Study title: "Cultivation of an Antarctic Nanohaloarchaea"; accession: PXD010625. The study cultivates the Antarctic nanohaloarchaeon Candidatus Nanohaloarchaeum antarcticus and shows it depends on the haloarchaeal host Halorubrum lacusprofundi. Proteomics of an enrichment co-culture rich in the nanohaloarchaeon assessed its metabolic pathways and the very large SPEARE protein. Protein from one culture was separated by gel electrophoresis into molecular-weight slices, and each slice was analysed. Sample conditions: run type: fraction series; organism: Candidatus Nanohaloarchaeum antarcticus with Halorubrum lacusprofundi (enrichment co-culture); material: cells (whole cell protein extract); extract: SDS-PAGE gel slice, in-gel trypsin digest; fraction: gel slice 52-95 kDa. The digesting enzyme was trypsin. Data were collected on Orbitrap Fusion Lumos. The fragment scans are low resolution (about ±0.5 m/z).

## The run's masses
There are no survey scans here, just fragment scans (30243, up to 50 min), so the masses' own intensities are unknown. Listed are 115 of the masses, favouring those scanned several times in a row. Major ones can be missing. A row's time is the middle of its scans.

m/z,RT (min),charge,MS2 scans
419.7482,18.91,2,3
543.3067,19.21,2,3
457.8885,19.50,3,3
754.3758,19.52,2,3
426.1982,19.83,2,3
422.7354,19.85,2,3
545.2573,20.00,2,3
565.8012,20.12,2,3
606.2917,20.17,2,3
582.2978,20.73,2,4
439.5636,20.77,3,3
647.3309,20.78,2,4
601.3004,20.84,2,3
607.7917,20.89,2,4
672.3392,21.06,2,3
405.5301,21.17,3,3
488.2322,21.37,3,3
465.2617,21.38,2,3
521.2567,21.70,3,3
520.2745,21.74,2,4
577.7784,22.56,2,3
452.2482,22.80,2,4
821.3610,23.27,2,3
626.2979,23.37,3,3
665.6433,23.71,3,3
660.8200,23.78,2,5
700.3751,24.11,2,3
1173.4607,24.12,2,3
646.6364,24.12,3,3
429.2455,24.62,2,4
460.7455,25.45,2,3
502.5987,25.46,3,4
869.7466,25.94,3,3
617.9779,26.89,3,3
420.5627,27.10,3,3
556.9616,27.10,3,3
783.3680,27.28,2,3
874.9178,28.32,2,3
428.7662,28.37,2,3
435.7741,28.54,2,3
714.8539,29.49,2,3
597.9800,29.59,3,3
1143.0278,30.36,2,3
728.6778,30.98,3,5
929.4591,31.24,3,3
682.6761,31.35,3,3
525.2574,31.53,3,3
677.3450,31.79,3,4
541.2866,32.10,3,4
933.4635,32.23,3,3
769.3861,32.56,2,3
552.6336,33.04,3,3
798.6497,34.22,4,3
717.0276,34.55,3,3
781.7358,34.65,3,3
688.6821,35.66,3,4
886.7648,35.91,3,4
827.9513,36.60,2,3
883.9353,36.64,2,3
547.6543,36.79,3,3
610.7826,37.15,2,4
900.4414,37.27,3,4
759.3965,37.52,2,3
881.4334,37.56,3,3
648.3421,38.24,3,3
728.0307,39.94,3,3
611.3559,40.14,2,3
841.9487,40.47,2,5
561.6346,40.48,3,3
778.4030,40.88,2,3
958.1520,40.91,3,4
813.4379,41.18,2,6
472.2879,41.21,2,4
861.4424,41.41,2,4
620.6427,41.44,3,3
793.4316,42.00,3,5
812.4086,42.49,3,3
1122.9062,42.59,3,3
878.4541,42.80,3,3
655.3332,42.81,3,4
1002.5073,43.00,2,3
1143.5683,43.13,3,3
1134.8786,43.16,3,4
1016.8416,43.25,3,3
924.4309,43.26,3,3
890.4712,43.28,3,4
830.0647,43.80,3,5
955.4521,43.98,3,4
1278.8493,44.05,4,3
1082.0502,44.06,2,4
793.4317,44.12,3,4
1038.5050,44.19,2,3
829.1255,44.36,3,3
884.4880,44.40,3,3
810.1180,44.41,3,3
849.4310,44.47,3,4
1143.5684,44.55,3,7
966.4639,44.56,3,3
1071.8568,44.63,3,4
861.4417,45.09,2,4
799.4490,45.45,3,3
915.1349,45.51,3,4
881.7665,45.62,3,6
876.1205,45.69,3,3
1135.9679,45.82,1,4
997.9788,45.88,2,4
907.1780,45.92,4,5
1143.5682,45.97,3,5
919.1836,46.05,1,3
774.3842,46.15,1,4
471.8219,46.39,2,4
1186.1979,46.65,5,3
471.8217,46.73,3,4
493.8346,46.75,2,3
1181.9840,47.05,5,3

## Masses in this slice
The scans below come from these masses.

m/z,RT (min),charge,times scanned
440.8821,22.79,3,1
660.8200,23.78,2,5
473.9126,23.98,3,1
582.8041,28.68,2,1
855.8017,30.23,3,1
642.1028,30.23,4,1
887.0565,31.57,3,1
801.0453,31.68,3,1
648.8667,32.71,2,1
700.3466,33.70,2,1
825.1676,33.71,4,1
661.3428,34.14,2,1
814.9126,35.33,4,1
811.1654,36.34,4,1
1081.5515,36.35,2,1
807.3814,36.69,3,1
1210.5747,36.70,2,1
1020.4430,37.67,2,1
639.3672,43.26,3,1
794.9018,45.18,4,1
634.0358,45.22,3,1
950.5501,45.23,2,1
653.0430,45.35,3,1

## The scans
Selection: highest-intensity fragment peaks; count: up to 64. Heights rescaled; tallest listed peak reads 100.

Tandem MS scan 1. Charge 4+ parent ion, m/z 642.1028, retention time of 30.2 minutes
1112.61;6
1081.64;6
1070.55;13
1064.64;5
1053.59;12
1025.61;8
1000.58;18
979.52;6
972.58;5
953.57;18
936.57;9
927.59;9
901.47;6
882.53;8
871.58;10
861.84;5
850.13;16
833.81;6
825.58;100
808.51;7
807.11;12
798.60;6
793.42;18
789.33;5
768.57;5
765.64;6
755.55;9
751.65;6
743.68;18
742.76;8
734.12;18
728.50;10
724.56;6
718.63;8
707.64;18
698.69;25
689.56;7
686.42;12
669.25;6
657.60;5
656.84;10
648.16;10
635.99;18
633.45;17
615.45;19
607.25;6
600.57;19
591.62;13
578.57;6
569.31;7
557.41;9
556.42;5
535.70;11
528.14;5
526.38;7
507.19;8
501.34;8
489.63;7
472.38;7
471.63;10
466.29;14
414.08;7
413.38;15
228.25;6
Assignments:
413.38: y7 2+
501.34: y4
526.38: b4
591.62: b11-H2O 2+
600.57: b11 2+
615.45: y5
648.16: b12-H2O 2+
656.84: b12 2+
698.69: b13-H2O 2+
707.64: b13 2+
728.50: y6
734.12: b14-H2O 2+
755.55: b6
807.11: b15 2+
808.51: y7-NH3
825.58: y7
927.59: b8
936.57: y8-NH3
953.57: y8
1064.64: y9-NH3
1081.64: y9
1112.61: b10
What it could be:
1. LKFHTQTAGQSLTAQQPLNNIVR - 0.99

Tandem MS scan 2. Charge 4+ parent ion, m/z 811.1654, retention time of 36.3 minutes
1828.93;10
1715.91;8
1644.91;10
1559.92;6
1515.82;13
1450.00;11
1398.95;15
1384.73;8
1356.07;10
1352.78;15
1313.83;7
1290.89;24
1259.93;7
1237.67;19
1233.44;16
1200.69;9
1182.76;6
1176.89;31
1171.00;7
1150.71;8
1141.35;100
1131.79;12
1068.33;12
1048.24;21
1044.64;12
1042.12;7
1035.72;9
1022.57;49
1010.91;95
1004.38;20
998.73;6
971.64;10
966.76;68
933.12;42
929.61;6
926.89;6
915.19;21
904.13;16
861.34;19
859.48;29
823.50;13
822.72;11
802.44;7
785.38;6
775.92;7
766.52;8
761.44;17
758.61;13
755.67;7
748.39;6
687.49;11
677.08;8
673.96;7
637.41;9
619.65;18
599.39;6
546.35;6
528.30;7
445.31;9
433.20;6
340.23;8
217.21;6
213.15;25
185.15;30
Assignments:
185.15: a2
213.15: b2
445.31: y4 or b4
619.65: y11 2+
677.08: y12 2+
687.49: y6
748.39: a7
758.61: y13 2+
761.44: y20 3+
802.44: y7
822.72: y22 3+ or y14 2+
859.48: y8
904.13: y24 3+
915.19: y16 2+
933.12: y25 3+ or b25 3+
966.76: y26 3+
971.64: y17 2+
1022.57: y9
1035.72: y18 2+
1048.24: y28 3+
1141.35: y20 2+
1150.71: y10
1176.89: y21 2+
1182.76: b21-H2O 2+
1233.44: y22 2+
1237.67: y11
1290.89: y23 2+
1352.78: y12
1384.73: a13
1398.95: y25 2+ or b25 2+
1515.82: y13
1644.91: y14
1715.91: y15
1828.93: y16
What it could be:
1. VLMTSEDLAPNKILAEYDSKYGDEIQVAK isolated at M+1 - 0.98

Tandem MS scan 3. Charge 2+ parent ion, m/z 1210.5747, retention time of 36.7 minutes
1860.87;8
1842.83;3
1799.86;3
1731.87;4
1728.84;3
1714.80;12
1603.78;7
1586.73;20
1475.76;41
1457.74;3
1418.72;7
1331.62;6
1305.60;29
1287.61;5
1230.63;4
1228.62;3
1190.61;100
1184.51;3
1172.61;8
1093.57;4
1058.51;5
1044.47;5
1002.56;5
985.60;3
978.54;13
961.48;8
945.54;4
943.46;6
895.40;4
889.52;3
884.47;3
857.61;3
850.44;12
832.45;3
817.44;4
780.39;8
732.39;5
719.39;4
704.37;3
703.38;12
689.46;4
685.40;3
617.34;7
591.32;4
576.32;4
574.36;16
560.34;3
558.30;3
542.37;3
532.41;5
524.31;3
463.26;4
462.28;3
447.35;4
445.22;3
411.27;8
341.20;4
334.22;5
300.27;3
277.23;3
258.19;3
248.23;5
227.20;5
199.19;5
Assignments:
199.19: a2
227.20: b2
248.23: y2
411.27: y3
532.41: a5
542.37: b5-H2O
560.34: b5
574.36: y4
685.40: y5-H2O
689.46: b6
703.38: y5
704.37: y5 isotope
817.44: b7
832.45: y6-H2O
850.44: y6
945.54: b8
961.48: y7-NH3
978.54: y7
985.60: b9-NH3
1002.56: b9
1093.57: y8
1172.61: y9-H2O
1190.61: y9
1230.63: b11
1287.61: y10-H2O
1305.60: y10
1418.72: y11
1457.74: y12-H2O
1475.76: y12
1586.73: y13-NH3
1603.78: y13
1714.80: y14-NH3
1731.87: y14
1842.83: y15-H2O
1860.87: y15
What it could be:
1. LIEGFEQQGLDPDQFEYYTK - 0.90

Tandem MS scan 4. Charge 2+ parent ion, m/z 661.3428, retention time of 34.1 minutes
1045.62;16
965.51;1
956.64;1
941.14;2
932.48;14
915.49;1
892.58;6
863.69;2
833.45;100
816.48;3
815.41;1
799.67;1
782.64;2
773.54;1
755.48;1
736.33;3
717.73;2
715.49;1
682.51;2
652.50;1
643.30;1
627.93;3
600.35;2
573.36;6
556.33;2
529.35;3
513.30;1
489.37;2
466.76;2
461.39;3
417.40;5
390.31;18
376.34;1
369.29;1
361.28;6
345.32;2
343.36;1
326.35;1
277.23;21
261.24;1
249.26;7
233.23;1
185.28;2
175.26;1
Assignments:
249.26: a2
277.23: b2
361.28: y3
390.31: b3
417.40: y7 2+
461.39: a4
573.36: y5
736.33: y6
816.48: y7-NH3
833.45: y7
932.48: y8
1045.62: y9
What it could be:
1. YLLVPYPDGER - 0.99

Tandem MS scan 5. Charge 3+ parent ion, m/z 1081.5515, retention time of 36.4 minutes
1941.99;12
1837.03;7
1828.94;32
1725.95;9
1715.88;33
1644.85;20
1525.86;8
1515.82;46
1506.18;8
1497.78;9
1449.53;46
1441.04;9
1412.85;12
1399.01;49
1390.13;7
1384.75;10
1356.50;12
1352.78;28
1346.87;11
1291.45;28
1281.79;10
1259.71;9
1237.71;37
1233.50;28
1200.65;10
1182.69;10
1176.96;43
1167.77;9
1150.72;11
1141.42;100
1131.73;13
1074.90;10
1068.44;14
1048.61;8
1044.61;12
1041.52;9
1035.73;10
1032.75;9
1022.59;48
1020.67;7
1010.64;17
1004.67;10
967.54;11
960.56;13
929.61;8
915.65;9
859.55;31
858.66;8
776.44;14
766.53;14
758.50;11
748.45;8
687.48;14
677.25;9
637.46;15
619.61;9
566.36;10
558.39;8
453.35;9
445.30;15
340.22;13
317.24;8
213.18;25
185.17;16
Assignments:
185.17: a2
213.18: b2
317.24: y3
445.30: y4 or b4
558.39: y5
619.61: y11 2+
687.48: y6
748.45: a7
758.50: y13 2+ or b7-H2O
776.44: b7
858.66: y15 2+
859.55: y8
960.56: b9
1022.59: y9
1035.73: y18 2+
1141.42: y20 2+
1150.72: y10
1167.77: y21-H2O 2+
1176.96: y21 2+
1182.69: b21-H2O 2+
1233.50: y22 2+
1237.71: y11
1281.79: b12-H2O or y23-H2O 2+
1352.78: y12
1399.01: y25 2+ or b25 2+
1412.85: b13
1449.53: y26 2+
1497.78: y13-H2O
1515.82: y13
1525.86: b14
1644.85: y14
1715.88: y15
1725.95: b16
1828.94: y16
1941.99: y17
What it could be:
1. VLMTSEDLAPNKILAEYDSKYGDEIQVAK isolated at M+2 - 0.98

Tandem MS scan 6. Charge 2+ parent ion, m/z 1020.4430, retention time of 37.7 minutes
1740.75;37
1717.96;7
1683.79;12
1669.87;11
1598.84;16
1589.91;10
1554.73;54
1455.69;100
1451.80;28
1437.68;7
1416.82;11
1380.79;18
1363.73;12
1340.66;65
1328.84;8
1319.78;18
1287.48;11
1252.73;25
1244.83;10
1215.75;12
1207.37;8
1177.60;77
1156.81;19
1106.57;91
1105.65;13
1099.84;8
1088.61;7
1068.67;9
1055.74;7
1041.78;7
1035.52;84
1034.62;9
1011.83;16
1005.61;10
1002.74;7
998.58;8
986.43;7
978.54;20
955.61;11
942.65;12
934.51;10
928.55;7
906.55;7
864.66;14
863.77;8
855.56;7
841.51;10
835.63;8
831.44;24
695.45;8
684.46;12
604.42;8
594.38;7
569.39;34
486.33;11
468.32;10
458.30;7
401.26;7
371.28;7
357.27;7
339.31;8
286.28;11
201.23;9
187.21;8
Assignments:
201.23: b2
339.31: b4-H2O
357.27: b4
458.30: a5
468.32: b5-H2O
486.33: b5
569.39: y4
684.46: y5
831.44: y6
835.63: a8
906.55: a9
934.51: b9
978.54: y7
1005.61: b10
1011.83: parent-H2O 2+
1035.52: y8
1088.61: y9-H2O
1106.57: y9
1177.60: y10
1340.66: y11
1437.68: y12-H2O
1455.69: y12
1554.73: y13
1683.79: y14
1740.75: y15
What it could be:
1. EAVGEVDYAAGFFDYC[Carbamidomethyl]AR - 0.99

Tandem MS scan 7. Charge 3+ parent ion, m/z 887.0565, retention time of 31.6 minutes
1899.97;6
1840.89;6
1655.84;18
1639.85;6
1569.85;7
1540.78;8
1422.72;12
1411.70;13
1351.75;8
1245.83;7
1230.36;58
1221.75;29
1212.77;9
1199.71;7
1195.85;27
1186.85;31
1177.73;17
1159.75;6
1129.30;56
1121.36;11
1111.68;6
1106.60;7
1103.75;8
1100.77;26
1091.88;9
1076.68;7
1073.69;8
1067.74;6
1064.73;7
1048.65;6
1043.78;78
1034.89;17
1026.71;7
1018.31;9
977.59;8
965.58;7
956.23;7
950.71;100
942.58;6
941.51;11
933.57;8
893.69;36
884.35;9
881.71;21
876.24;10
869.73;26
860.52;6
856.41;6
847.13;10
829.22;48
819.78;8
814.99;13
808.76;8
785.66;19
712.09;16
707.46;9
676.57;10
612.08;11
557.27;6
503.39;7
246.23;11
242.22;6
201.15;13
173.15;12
Assignments:
173.15: a2
201.15: b2
246.23: y2
503.39: y5
557.27: b6-NH3
612.08: y11 2+
676.57: y12 2+
707.46: y7
712.09: y13 2+
785.66: y14 2+
829.22: y15 2+
856.41: b8-H2O
884.35: y16-H2O 2+
893.69: y16 2+
941.51: y17-H2O 2+
950.71: y17 2+
965.58: y9
1034.89: y18-H2O 2+ or y18-NH3 2+
1043.78: y18 2+
1091.88: y19-H2O 2+ or y19-NH3 2+
1100.77: y19 2+
1121.36: y10
1129.30: y20 2+
1177.73: y21-H2O 2+
1186.85: y21 2+
1230.36: y22 2+
1351.75: y12
1422.72: y13
1569.85: y14
1639.85: y15-NH3
1899.97: y17
What it could be:
1. AESDGNWNESFAETREEGFGAEVK - 0.99

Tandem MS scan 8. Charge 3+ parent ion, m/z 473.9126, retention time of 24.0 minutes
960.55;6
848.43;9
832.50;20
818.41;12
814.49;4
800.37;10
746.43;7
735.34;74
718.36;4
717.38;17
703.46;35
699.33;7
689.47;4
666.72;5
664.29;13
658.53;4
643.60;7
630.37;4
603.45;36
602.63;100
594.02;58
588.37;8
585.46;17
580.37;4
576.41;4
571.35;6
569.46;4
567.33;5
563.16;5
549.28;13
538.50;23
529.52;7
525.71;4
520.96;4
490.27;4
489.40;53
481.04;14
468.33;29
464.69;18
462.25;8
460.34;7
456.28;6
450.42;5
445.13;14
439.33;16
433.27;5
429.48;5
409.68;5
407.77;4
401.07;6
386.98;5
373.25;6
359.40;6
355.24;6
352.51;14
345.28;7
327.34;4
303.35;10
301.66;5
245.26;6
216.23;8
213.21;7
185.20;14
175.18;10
Assignments:
175.18: y1
216.23: b2
245.26: y3 2+
303.35: y2
345.28: b3
352.51: y5 2+
445.13: y10 3+
460.34: b4
468.33: parent-H2O 3+
481.04: y7 2+
489.40: y3
490.27: y3 isotope
538.50: y8 2+
571.35: b5-NH3
585.46: y4-NH3
588.37: b5
594.02: y9-H2O 2+
602.63: y4 or y9 2+
699.33: b6-H2O
703.46: y5
717.38: b6
718.36: b6 isotope
800.37: b7-H2O
814.49: y6-H2O
818.41: b7
832.50: y6
960.55: y7
What it could be:
1. SKEDQETLWKR - 0.99

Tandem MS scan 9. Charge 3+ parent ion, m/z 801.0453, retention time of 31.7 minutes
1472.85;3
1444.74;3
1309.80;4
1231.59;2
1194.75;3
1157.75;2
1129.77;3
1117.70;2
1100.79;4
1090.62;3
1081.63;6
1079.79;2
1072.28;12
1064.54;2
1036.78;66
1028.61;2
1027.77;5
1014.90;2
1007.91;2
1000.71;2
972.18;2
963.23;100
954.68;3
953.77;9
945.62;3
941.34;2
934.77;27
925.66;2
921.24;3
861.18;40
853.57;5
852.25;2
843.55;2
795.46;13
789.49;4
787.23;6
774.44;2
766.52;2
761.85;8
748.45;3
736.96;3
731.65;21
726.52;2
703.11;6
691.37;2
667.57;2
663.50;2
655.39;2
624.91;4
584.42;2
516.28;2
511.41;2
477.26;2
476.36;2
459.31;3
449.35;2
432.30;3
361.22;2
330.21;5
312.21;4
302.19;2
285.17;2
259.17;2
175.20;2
Assignments:
259.17: b4
302.19: a5
312.21: b5-H2O
330.21: b5
477.26: b6
516.28: b7-H2O
624.91: y11 2+
703.11: y13 2+
731.65: y14 2+
789.49: y7
861.18: y16 2+
934.77: y17 2+
945.62: y8
963.23: y18 2+
1036.78: y19 2+
1072.28: y20 2+
1100.79: y21 2+
1231.59: y11-NH3
1444.74: y14-NH3
What it could be:
1. SGGGAFGFMQGGVSSERPSESTIR - 0.99

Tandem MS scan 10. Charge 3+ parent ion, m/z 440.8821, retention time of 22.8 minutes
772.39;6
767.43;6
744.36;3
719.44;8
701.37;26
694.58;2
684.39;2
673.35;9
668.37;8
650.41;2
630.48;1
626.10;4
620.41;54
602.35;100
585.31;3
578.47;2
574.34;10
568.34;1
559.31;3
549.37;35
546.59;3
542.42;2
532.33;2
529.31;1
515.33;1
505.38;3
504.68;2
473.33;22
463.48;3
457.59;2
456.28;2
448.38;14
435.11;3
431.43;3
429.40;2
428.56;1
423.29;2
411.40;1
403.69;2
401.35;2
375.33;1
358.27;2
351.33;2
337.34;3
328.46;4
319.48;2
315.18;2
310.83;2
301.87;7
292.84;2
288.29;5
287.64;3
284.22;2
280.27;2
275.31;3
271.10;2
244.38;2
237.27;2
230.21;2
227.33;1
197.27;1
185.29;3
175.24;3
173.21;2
Assignments:
175.24: y1
288.29: y2
310.83: y5 2+
358.27: b3
448.38: y3
473.33: b4
532.33: y4-NH3
549.37: y4
585.31: b5-NH3
602.35: b5
620.41: y5
701.37: b6
719.44: y6
772.39: b7
What it could be:
1. SRNDEVATC[Carbamidomethyl]IR - 0.99

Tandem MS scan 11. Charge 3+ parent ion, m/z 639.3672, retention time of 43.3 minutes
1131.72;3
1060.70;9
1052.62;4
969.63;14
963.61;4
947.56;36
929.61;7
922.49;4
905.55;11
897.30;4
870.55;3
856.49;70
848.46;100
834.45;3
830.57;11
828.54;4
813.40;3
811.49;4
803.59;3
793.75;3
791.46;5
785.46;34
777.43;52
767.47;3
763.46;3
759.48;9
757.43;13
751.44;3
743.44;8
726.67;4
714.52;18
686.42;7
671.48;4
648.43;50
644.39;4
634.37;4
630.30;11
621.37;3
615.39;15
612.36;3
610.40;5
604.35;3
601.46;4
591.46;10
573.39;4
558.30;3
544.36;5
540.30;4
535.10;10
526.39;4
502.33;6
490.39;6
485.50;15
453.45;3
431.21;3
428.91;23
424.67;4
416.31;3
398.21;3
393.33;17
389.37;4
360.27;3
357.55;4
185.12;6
Assignments:
185.12: a2
360.27: b3
393.33: b8 2+
428.91: b9 2+
431.21: b4
485.50: b10 2+
490.39: y4
535.10: b11 2+
544.36: b5
573.39: y5-H2O
591.46: y5
615.39: b6
630.30: y6-H2O
648.43: y6
714.52: b7
743.44: y15 2+
757.43: a8
759.48: y7-H2O
767.47: b8-H2O
777.43: y7
785.46: b8
830.57: y8-H2O
848.46: y8
856.49: b9
947.56: y9
969.63: b10
1060.70: y10
1131.72: y11
What it could be:
1. IVM[Oxidation]ALAVAALVAEGTTTIR - 0.99

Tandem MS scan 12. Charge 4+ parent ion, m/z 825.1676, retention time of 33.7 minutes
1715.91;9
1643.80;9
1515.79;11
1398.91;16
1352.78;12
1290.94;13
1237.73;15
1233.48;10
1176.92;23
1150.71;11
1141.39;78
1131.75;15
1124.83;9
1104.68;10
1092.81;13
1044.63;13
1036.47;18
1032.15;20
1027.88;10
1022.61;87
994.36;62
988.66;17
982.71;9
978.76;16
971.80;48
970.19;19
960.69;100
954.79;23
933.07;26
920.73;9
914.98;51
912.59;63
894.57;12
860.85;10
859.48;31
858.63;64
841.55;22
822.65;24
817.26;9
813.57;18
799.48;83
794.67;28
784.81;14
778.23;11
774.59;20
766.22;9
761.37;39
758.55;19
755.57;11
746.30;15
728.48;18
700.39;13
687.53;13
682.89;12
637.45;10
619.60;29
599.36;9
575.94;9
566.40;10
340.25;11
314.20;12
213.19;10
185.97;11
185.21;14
Assignments:
185.21: a2
213.19: b2
575.94: y10 2+
619.60: y11 2+
687.53: y6
700.39: b6-H2O
758.55: y13 2+
761.37: y20 3+
784.81: y21 3+
822.65: y22 3+ or y14 2+
858.63: y15 2+
860.85: y23 3+
914.98: y16 2+
933.07: y25 3+
960.69: y26-H2O 3+
971.80: y17 2+
1022.61: y9
1027.88: b27 3+
1092.81: y19 2+
1141.39: y20 2+
1150.71: y10
1176.92: y21 2+
1233.48: y22 2+
1237.73: y11
1290.94: y23 2+
1352.78: y12
1398.91: y25 2+
1515.79: y13
1715.91: y15
What it could be:
1. VLM[Carbamidomethyl]TSEDLAPNKILAEYDSKYGDEIQVAK - 0.40
2. VLMTSE[Carbamidomethyl]DLAPNKILAEYDSKYGDEIQVAK - 0.20
3. VLMTSED[Carbamidomethyl]LAPNKILAEYDSKYGDEIQVAK - 0.10

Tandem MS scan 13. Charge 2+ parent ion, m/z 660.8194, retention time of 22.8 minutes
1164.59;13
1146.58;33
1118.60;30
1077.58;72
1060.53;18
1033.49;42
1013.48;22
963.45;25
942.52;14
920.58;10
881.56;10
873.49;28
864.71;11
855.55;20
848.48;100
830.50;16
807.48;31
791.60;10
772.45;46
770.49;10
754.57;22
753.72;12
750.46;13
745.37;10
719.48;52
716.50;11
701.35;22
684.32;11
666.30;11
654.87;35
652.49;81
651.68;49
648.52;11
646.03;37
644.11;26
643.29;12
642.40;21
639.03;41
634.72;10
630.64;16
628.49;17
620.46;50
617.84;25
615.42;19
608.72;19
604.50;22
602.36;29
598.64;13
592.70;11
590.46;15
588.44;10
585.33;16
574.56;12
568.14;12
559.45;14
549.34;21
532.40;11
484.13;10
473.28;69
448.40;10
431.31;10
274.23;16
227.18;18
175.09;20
The same neutral mass as scan 10, at another charge and at about the same time. Shared peaks include that scan's b5, b6, b7, y1, y3, y4, y5 and y6.
Assignments:
175.09: y1
227.18: b2-NH3
431.31: y3-NH3
448.40: y3
473.28: b4
549.34: y4
585.33: b5-NH3
602.36: b5
620.46: y5
651.68: parent-H2O 2+
684.32: b6-NH3
701.35: b6
719.48: y6
772.45: b7
830.50: y7-H2O
848.48: y7
855.55: b8-H2O
873.49: b8
963.45: y8
1033.49: b9
1060.53: y9-NH3
1077.58: y9
1118.60: a10
1146.58: b10
What it could be:
1. SRNDEVATC[Carbamidomethyl]IR - 0.99

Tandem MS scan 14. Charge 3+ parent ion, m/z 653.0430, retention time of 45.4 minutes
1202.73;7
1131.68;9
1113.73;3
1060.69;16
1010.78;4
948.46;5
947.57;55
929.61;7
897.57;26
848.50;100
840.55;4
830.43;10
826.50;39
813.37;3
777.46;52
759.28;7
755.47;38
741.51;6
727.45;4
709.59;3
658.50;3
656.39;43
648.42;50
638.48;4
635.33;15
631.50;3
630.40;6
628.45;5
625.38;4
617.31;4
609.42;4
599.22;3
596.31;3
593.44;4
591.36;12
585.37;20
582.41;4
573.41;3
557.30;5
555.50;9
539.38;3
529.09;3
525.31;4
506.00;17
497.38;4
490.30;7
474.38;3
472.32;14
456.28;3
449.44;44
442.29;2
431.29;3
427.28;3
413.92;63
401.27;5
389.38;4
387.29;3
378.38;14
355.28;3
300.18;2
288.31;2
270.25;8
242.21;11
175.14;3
Assignments:
175.14: y1
242.21: a2
288.31: y2
378.38: b7 2+
401.27: b3
413.92: b8 2+
449.44: b9 2+
472.32: b4
474.38: y9 2+
490.30: y4
506.00: b10 2+
555.50: b11 2+
573.41: y5-H2O
585.37: b5
591.36: y5
628.45: a6
630.40: y6-H2O
631.50: y6-H2O isotope
638.48: b6-H2O
648.42: y6
656.39: b6
727.45: a7
755.47: b7
777.46: y7
826.50: b8
830.43: y8-H2O
848.50: y8
897.57: b9
947.57: y9
948.46: y9 isotope
1010.78: b10
1060.69: y10
1131.68: y11
1202.73: y12
What it could be:
1. [Carbamidomethyl]-IVMALAVAALVAEGTTTIR - 0.35
2. IVM[Carbamidomethyl]ALAVAALVAEGTTTIR - 0.25

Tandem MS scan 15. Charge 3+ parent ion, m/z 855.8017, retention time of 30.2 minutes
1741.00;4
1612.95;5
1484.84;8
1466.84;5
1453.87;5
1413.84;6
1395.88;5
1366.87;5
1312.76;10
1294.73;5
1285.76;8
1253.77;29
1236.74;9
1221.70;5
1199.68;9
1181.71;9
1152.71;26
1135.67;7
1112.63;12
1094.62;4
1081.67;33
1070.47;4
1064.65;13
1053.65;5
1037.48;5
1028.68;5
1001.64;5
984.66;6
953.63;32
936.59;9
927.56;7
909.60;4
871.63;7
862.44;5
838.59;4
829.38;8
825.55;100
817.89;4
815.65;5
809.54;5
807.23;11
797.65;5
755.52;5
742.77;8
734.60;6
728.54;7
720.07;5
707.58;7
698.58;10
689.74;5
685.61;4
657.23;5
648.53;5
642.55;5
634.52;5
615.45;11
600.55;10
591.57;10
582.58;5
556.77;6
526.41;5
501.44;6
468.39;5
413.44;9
The same neutral mass as scan 1, at another charge and at about the same time. Recurring here: scan 1's b15 2+, y4, y5, y6, y7, y7 2+, y8 and y9.
Assignments:
413.44: y7 2+
501.44: y4
526.41: b4
591.57: b11-H2O 2+
600.55: b11 2+
615.45: y5
698.58: b13-H2O 2+
707.58: b13 2+
728.54: y6
755.52: b6
807.23: b15 2+
825.55: y7
838.59: b7-H2O
909.60: b8-H2O
927.56: b8
936.59: y8-NH3
953.63: y8
984.66: b9
1064.65: y9-NH3
1081.67: y9
1094.62: b10-H2O
1112.63: b10
1135.67: y10-NH3
1152.71: y10
1181.71: b11-H2O
1199.68: b11
1236.74: y11-NH3
1253.77: y11
1294.73: b12-H2O
1312.76: b12
1366.87: y12
1395.88: b13-H2O
1413.84: b13
1453.87: y13
1466.84: b14-H2O
1484.84: b14
1612.95: b15
1741.00: b16
What it could be:
1. LKFHTQTAGQSLTAQQPLNNIVR - 0.99

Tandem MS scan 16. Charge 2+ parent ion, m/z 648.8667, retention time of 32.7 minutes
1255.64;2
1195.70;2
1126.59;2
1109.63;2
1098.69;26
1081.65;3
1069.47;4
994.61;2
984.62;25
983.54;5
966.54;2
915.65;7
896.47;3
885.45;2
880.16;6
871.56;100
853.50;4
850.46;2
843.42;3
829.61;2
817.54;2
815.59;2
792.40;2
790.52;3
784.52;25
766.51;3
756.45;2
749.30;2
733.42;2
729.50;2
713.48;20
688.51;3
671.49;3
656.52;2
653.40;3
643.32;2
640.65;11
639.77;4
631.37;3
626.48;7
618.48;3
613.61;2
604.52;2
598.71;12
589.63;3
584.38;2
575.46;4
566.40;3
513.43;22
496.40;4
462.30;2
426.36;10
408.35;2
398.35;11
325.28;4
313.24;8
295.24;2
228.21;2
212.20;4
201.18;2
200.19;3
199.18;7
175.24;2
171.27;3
Assignments:
171.27: a2
175.24: y1
199.18: b2
295.24: b3-H2O
313.24: b3
398.35: a4 or y3-H2O
408.35: b4-H2O
426.36: b4
513.43: y4 or b5
566.40: b6-H2O
584.38: b6
598.71: y11 2+
626.48: y5
640.65: parent-NH3 2+
653.40: b7-H2O
671.49: b7
713.48: y6
756.45: a8
784.52: y7 or b8
871.56: y8
984.62: y9
1081.65: y10-NH3
1098.69: y10
What it could be:
1. TPNISASIPQLR - 0.99

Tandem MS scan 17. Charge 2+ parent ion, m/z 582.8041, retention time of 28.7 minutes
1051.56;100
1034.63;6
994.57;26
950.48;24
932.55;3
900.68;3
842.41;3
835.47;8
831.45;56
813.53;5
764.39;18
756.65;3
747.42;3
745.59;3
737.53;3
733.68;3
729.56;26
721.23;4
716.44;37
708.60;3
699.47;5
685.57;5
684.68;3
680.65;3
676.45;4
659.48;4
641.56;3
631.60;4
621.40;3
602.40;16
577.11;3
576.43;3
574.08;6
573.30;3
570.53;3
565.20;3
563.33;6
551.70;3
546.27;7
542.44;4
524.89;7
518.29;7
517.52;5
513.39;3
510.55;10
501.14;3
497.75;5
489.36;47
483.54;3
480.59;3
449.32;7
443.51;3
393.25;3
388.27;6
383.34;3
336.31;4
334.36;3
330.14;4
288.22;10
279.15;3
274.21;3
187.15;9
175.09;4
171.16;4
Assignments:
171.16: b2
175.09: y1
274.21: y2
334.36: b3
388.27: y3
449.32: b4
489.36: y4
497.75: y8 2+
546.27: b5-NH3
563.33: b5
602.40: y5
676.45: b6
699.47: y6-NH3
716.44: y6
813.53: y7-H2O
831.45: y7
994.57: y8
1034.63: y9-NH3
1051.56: y9
What it could be:
1. IGYDNITNVR - 0.99

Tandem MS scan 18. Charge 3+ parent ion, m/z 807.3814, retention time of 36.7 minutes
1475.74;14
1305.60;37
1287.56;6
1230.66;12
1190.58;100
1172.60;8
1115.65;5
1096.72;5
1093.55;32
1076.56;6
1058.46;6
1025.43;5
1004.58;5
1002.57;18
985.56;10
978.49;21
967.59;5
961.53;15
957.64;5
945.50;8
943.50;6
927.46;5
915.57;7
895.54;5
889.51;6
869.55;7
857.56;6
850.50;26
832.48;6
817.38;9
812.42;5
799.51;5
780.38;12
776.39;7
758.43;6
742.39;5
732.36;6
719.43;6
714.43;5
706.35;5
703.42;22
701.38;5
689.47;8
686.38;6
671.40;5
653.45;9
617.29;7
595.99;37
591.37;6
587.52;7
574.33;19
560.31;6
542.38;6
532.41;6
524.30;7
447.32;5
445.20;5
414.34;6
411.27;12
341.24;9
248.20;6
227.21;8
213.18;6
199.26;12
The same neutral mass as scan 3, in a different charge state and at about the same time. The peaks in common include scan 3's y4, y5, y6, y7, y8, y9, y10 and y12.
Assignments:
199.26: a2
227.21: b2
248.20: y2
411.27: y3
542.38: b5-H2O
560.31: b5
574.33: y4
595.99: y9 2+
653.45: y10 2+
671.40: b6-H2O
686.38: y5-NH3
689.47: b6
703.42: y5
799.51: b7-H2O
817.38: b7
832.48: y6-H2O
850.50: y6
857.56: y14-H2O 2+
927.46: b8-H2O
945.50: b8
961.53: y7-NH3
978.49: y7
985.56: b9-NH3
1002.57: b9
1004.58: y16 2+
1076.56: y8-NH3
1093.55: y8
1115.65: b10
1172.60: y9-H2O
1190.58: y9
1230.66: b11
1287.56: y10-H2O
1305.60: y10
1475.74: y12
What it could be:
1. LIEGFEQQGLDPDQFEYYTK - 0.99

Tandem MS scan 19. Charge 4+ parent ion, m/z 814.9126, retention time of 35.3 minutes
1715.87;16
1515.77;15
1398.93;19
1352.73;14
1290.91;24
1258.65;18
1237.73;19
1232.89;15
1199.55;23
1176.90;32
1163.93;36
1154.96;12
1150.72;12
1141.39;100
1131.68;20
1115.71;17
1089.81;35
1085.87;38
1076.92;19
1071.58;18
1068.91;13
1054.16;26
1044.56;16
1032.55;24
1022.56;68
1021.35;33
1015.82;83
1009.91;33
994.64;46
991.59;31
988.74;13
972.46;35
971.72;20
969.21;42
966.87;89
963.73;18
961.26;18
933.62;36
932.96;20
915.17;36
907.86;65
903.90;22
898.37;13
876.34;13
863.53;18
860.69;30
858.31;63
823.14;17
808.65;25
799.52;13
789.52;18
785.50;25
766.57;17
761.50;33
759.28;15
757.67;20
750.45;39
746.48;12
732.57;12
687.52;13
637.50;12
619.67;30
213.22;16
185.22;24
Assignments:
185.22: a2
213.22: b2
619.67: y11 2+
687.52: y6
761.50: y20 3+
785.50: y7-NH3
823.14: y14 2+
858.31: y15 2+
903.90: y24 3+
915.17: y16 2+
932.96: y25 3+
966.87: y26 3+
971.72: y17 2+
1015.82: y27 3+
1022.56: y9
1054.16: b19 2+
1141.39: y20 2+
1150.72: y10
1176.90: y21 2+
1199.55: b21 2+
1237.73: y11
1290.91: y23 2+
1352.73: y12
1398.93: y25 2+
1515.77: y13
1715.87: y15
What it could be:
1. VLM[Oxidation]TSEDLAPNKILAEYDSKYGDEIQVAK - 0.99

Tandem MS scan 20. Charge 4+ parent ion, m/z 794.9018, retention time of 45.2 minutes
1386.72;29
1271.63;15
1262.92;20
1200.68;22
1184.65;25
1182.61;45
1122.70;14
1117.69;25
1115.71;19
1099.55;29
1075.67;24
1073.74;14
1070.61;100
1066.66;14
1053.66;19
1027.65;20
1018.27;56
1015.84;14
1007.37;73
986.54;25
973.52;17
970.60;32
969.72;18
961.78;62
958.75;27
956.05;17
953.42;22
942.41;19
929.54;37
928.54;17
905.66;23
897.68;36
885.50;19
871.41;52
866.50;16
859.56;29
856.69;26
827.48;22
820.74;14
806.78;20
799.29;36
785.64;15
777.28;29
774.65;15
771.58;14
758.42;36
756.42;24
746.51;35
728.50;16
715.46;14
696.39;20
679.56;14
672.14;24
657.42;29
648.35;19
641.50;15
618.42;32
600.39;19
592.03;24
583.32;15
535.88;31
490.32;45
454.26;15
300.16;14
Assignments: nothing assigned
What it could be: no confident match

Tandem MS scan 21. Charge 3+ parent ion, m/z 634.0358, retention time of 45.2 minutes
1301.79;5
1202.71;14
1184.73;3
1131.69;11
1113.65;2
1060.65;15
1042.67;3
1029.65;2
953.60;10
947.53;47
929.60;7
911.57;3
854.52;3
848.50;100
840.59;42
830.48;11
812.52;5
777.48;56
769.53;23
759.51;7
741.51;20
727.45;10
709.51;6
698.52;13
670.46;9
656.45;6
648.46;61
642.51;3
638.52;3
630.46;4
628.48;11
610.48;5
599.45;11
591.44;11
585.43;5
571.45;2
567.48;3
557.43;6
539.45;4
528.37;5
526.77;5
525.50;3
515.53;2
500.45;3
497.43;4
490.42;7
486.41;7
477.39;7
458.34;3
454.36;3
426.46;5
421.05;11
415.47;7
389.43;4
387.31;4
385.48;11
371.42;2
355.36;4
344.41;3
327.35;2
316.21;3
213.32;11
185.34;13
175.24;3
Relative to scan 11, this peptide measures about 15.99 Da lighter. Recurring here: that scan's y4, y5, y6, y7, y8, y9, y10 and y11. Moved by the same mass: that scan's b3 to 344.41, b5 to 528.37, b6 to 599.45, b7 to 698.52, b8 to 769.53.
Assignments:
175.24: y1
185.34: a2
213.32: b2
344.41: b3
385.48: b8 2+
387.31: a4
421.05: b9 2+
477.39: b10 2+
490.42: y4
500.45: a5
528.37: b5
557.43: y11-H2O 2+
571.45: a6
591.44: y5
599.45: b6
628.48: parent-H2O 3+
630.46: y6-H2O
648.46: y6
670.46: a7
698.52: b7
741.51: a8
759.51: y7-H2O
769.53: b8
777.48: y7
830.48: y8-H2O
840.59: b9
848.50: y8
854.52: b18-H2O 2+
929.60: y9-H2O
947.53: y9
953.60: b10
1042.67: y10-H2O
1060.65: y10
1131.69: y11
1184.73: y12-H2O
1202.71: y12
1301.79: y13
What it could be:
1. IVMALAVAALVAEGTTTIR - 0.99

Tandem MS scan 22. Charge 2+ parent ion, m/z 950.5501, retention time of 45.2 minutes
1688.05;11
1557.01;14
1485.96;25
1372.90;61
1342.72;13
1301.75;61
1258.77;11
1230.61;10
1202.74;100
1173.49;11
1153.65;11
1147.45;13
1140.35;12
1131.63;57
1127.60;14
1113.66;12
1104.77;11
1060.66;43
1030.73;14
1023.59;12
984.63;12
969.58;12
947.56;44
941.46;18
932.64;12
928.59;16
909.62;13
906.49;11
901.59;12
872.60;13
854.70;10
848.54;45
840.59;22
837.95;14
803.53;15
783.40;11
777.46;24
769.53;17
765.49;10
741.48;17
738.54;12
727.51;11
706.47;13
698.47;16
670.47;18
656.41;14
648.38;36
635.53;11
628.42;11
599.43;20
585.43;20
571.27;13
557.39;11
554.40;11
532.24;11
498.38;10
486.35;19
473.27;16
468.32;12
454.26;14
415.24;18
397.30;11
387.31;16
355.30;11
Same neutral mass as scan 21, in a different charge state and at about the same time. Shared peaks include that scan's y6, y7, y8, y9, y10, y11, y12 and y13.
Assignments:
387.31: a4
397.30: b4-H2O
415.24: b4
599.43: b6
648.38: y6
670.47: a7
698.47: b7
741.48: a8
769.53: b8
777.46: y7
840.59: b9
848.54: y8
941.46: parent-H2O 2+
947.56: y9
1060.66: y10
1113.66: y11-H2O
1131.63: y11
1202.74: y12
1301.75: y13
1372.90: y14
1485.96: y15
1557.01: y16
1688.05: y17
What it could be:
1. IVMALAVAALVAEGTTTIR - 0.99

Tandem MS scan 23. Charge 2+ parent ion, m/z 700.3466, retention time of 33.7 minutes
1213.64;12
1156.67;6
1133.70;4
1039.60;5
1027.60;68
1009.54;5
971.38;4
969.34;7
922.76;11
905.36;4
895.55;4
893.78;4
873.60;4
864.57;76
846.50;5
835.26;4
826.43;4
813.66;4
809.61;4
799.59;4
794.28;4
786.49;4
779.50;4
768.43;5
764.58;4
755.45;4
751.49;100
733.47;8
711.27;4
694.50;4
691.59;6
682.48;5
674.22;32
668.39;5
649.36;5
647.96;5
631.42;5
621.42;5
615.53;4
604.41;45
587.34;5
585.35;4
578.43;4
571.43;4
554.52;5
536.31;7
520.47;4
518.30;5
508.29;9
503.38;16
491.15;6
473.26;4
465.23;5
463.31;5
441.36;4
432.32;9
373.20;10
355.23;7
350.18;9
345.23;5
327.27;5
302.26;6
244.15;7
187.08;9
Assignments:
187.08: b2
244.15: b3
345.23: a4
355.23: b4-H2O
373.20: b4
432.32: y4
503.38: y5
508.29: a5
518.30: b5-H2O
536.31: b5
587.34: y6-NH3
604.41: y6
631.42: b6-H2O
649.36: b6
733.47: y7-H2O
751.49: y7
768.43: a7
846.50: y8-H2O
864.57: y8
1009.54: y9-H2O
1027.60: y9
1156.67: y10
1213.64: y11
What it could be:
1. ADGEYLFTATVGR - 0.99

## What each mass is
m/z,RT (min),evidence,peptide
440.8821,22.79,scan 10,SRNDEVATC[Carbamidomethyl]IR
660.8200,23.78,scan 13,SRNDEVATC[Carbamidomethyl]IR
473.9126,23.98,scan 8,SKEDQETLWKR
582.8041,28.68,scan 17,IGYDNITNVR
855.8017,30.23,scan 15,LKFHTQTAGQSLTAQQPLNNIVR
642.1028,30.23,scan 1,LKFHTQTAGQSLTAQQPLNNIVR
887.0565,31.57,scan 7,AESDGNWNESFAETREEGFGAEVK
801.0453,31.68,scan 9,SGGGAFGFMQGGVSSERPSESTIR
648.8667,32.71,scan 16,TPNISASIPQLR
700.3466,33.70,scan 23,ADGEYLFTATVGR
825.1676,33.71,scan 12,VLM[Carbamidomethyl]TSEDLAPNKILAEYDSKYGDEIQVAK (only a guess)
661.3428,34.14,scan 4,YLLVPYPDGER
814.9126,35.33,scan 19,VLM[Oxidation]TSEDLAPNKILAEYDSKYGDEIQVAK
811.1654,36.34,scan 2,VLMTSEDLAPNKILAEYDSKYGDEIQVAK isolated at M+1
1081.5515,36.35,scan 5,VLMTSEDLAPNKILAEYDSKYGDEIQVAK isolated at M+2
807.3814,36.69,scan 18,LIEGFEQQGLDPDQFEYYTK
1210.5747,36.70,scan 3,LIEGFEQQGLDPDQFEYYTK
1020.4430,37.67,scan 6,EAVGEVDYAAGFFDYC[Carbamidomethyl]AR
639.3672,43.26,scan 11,IVM[Oxidation]ALAVAALVAEGTTTIR
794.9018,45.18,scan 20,unknown
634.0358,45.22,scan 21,IVMALAVAALVAEGTTTIR
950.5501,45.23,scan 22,IVMALAVAALVAEGTTTIR
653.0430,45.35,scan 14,[Carbamidomethyl]-IVMALAVAALVAEGTTTIR (only a guess)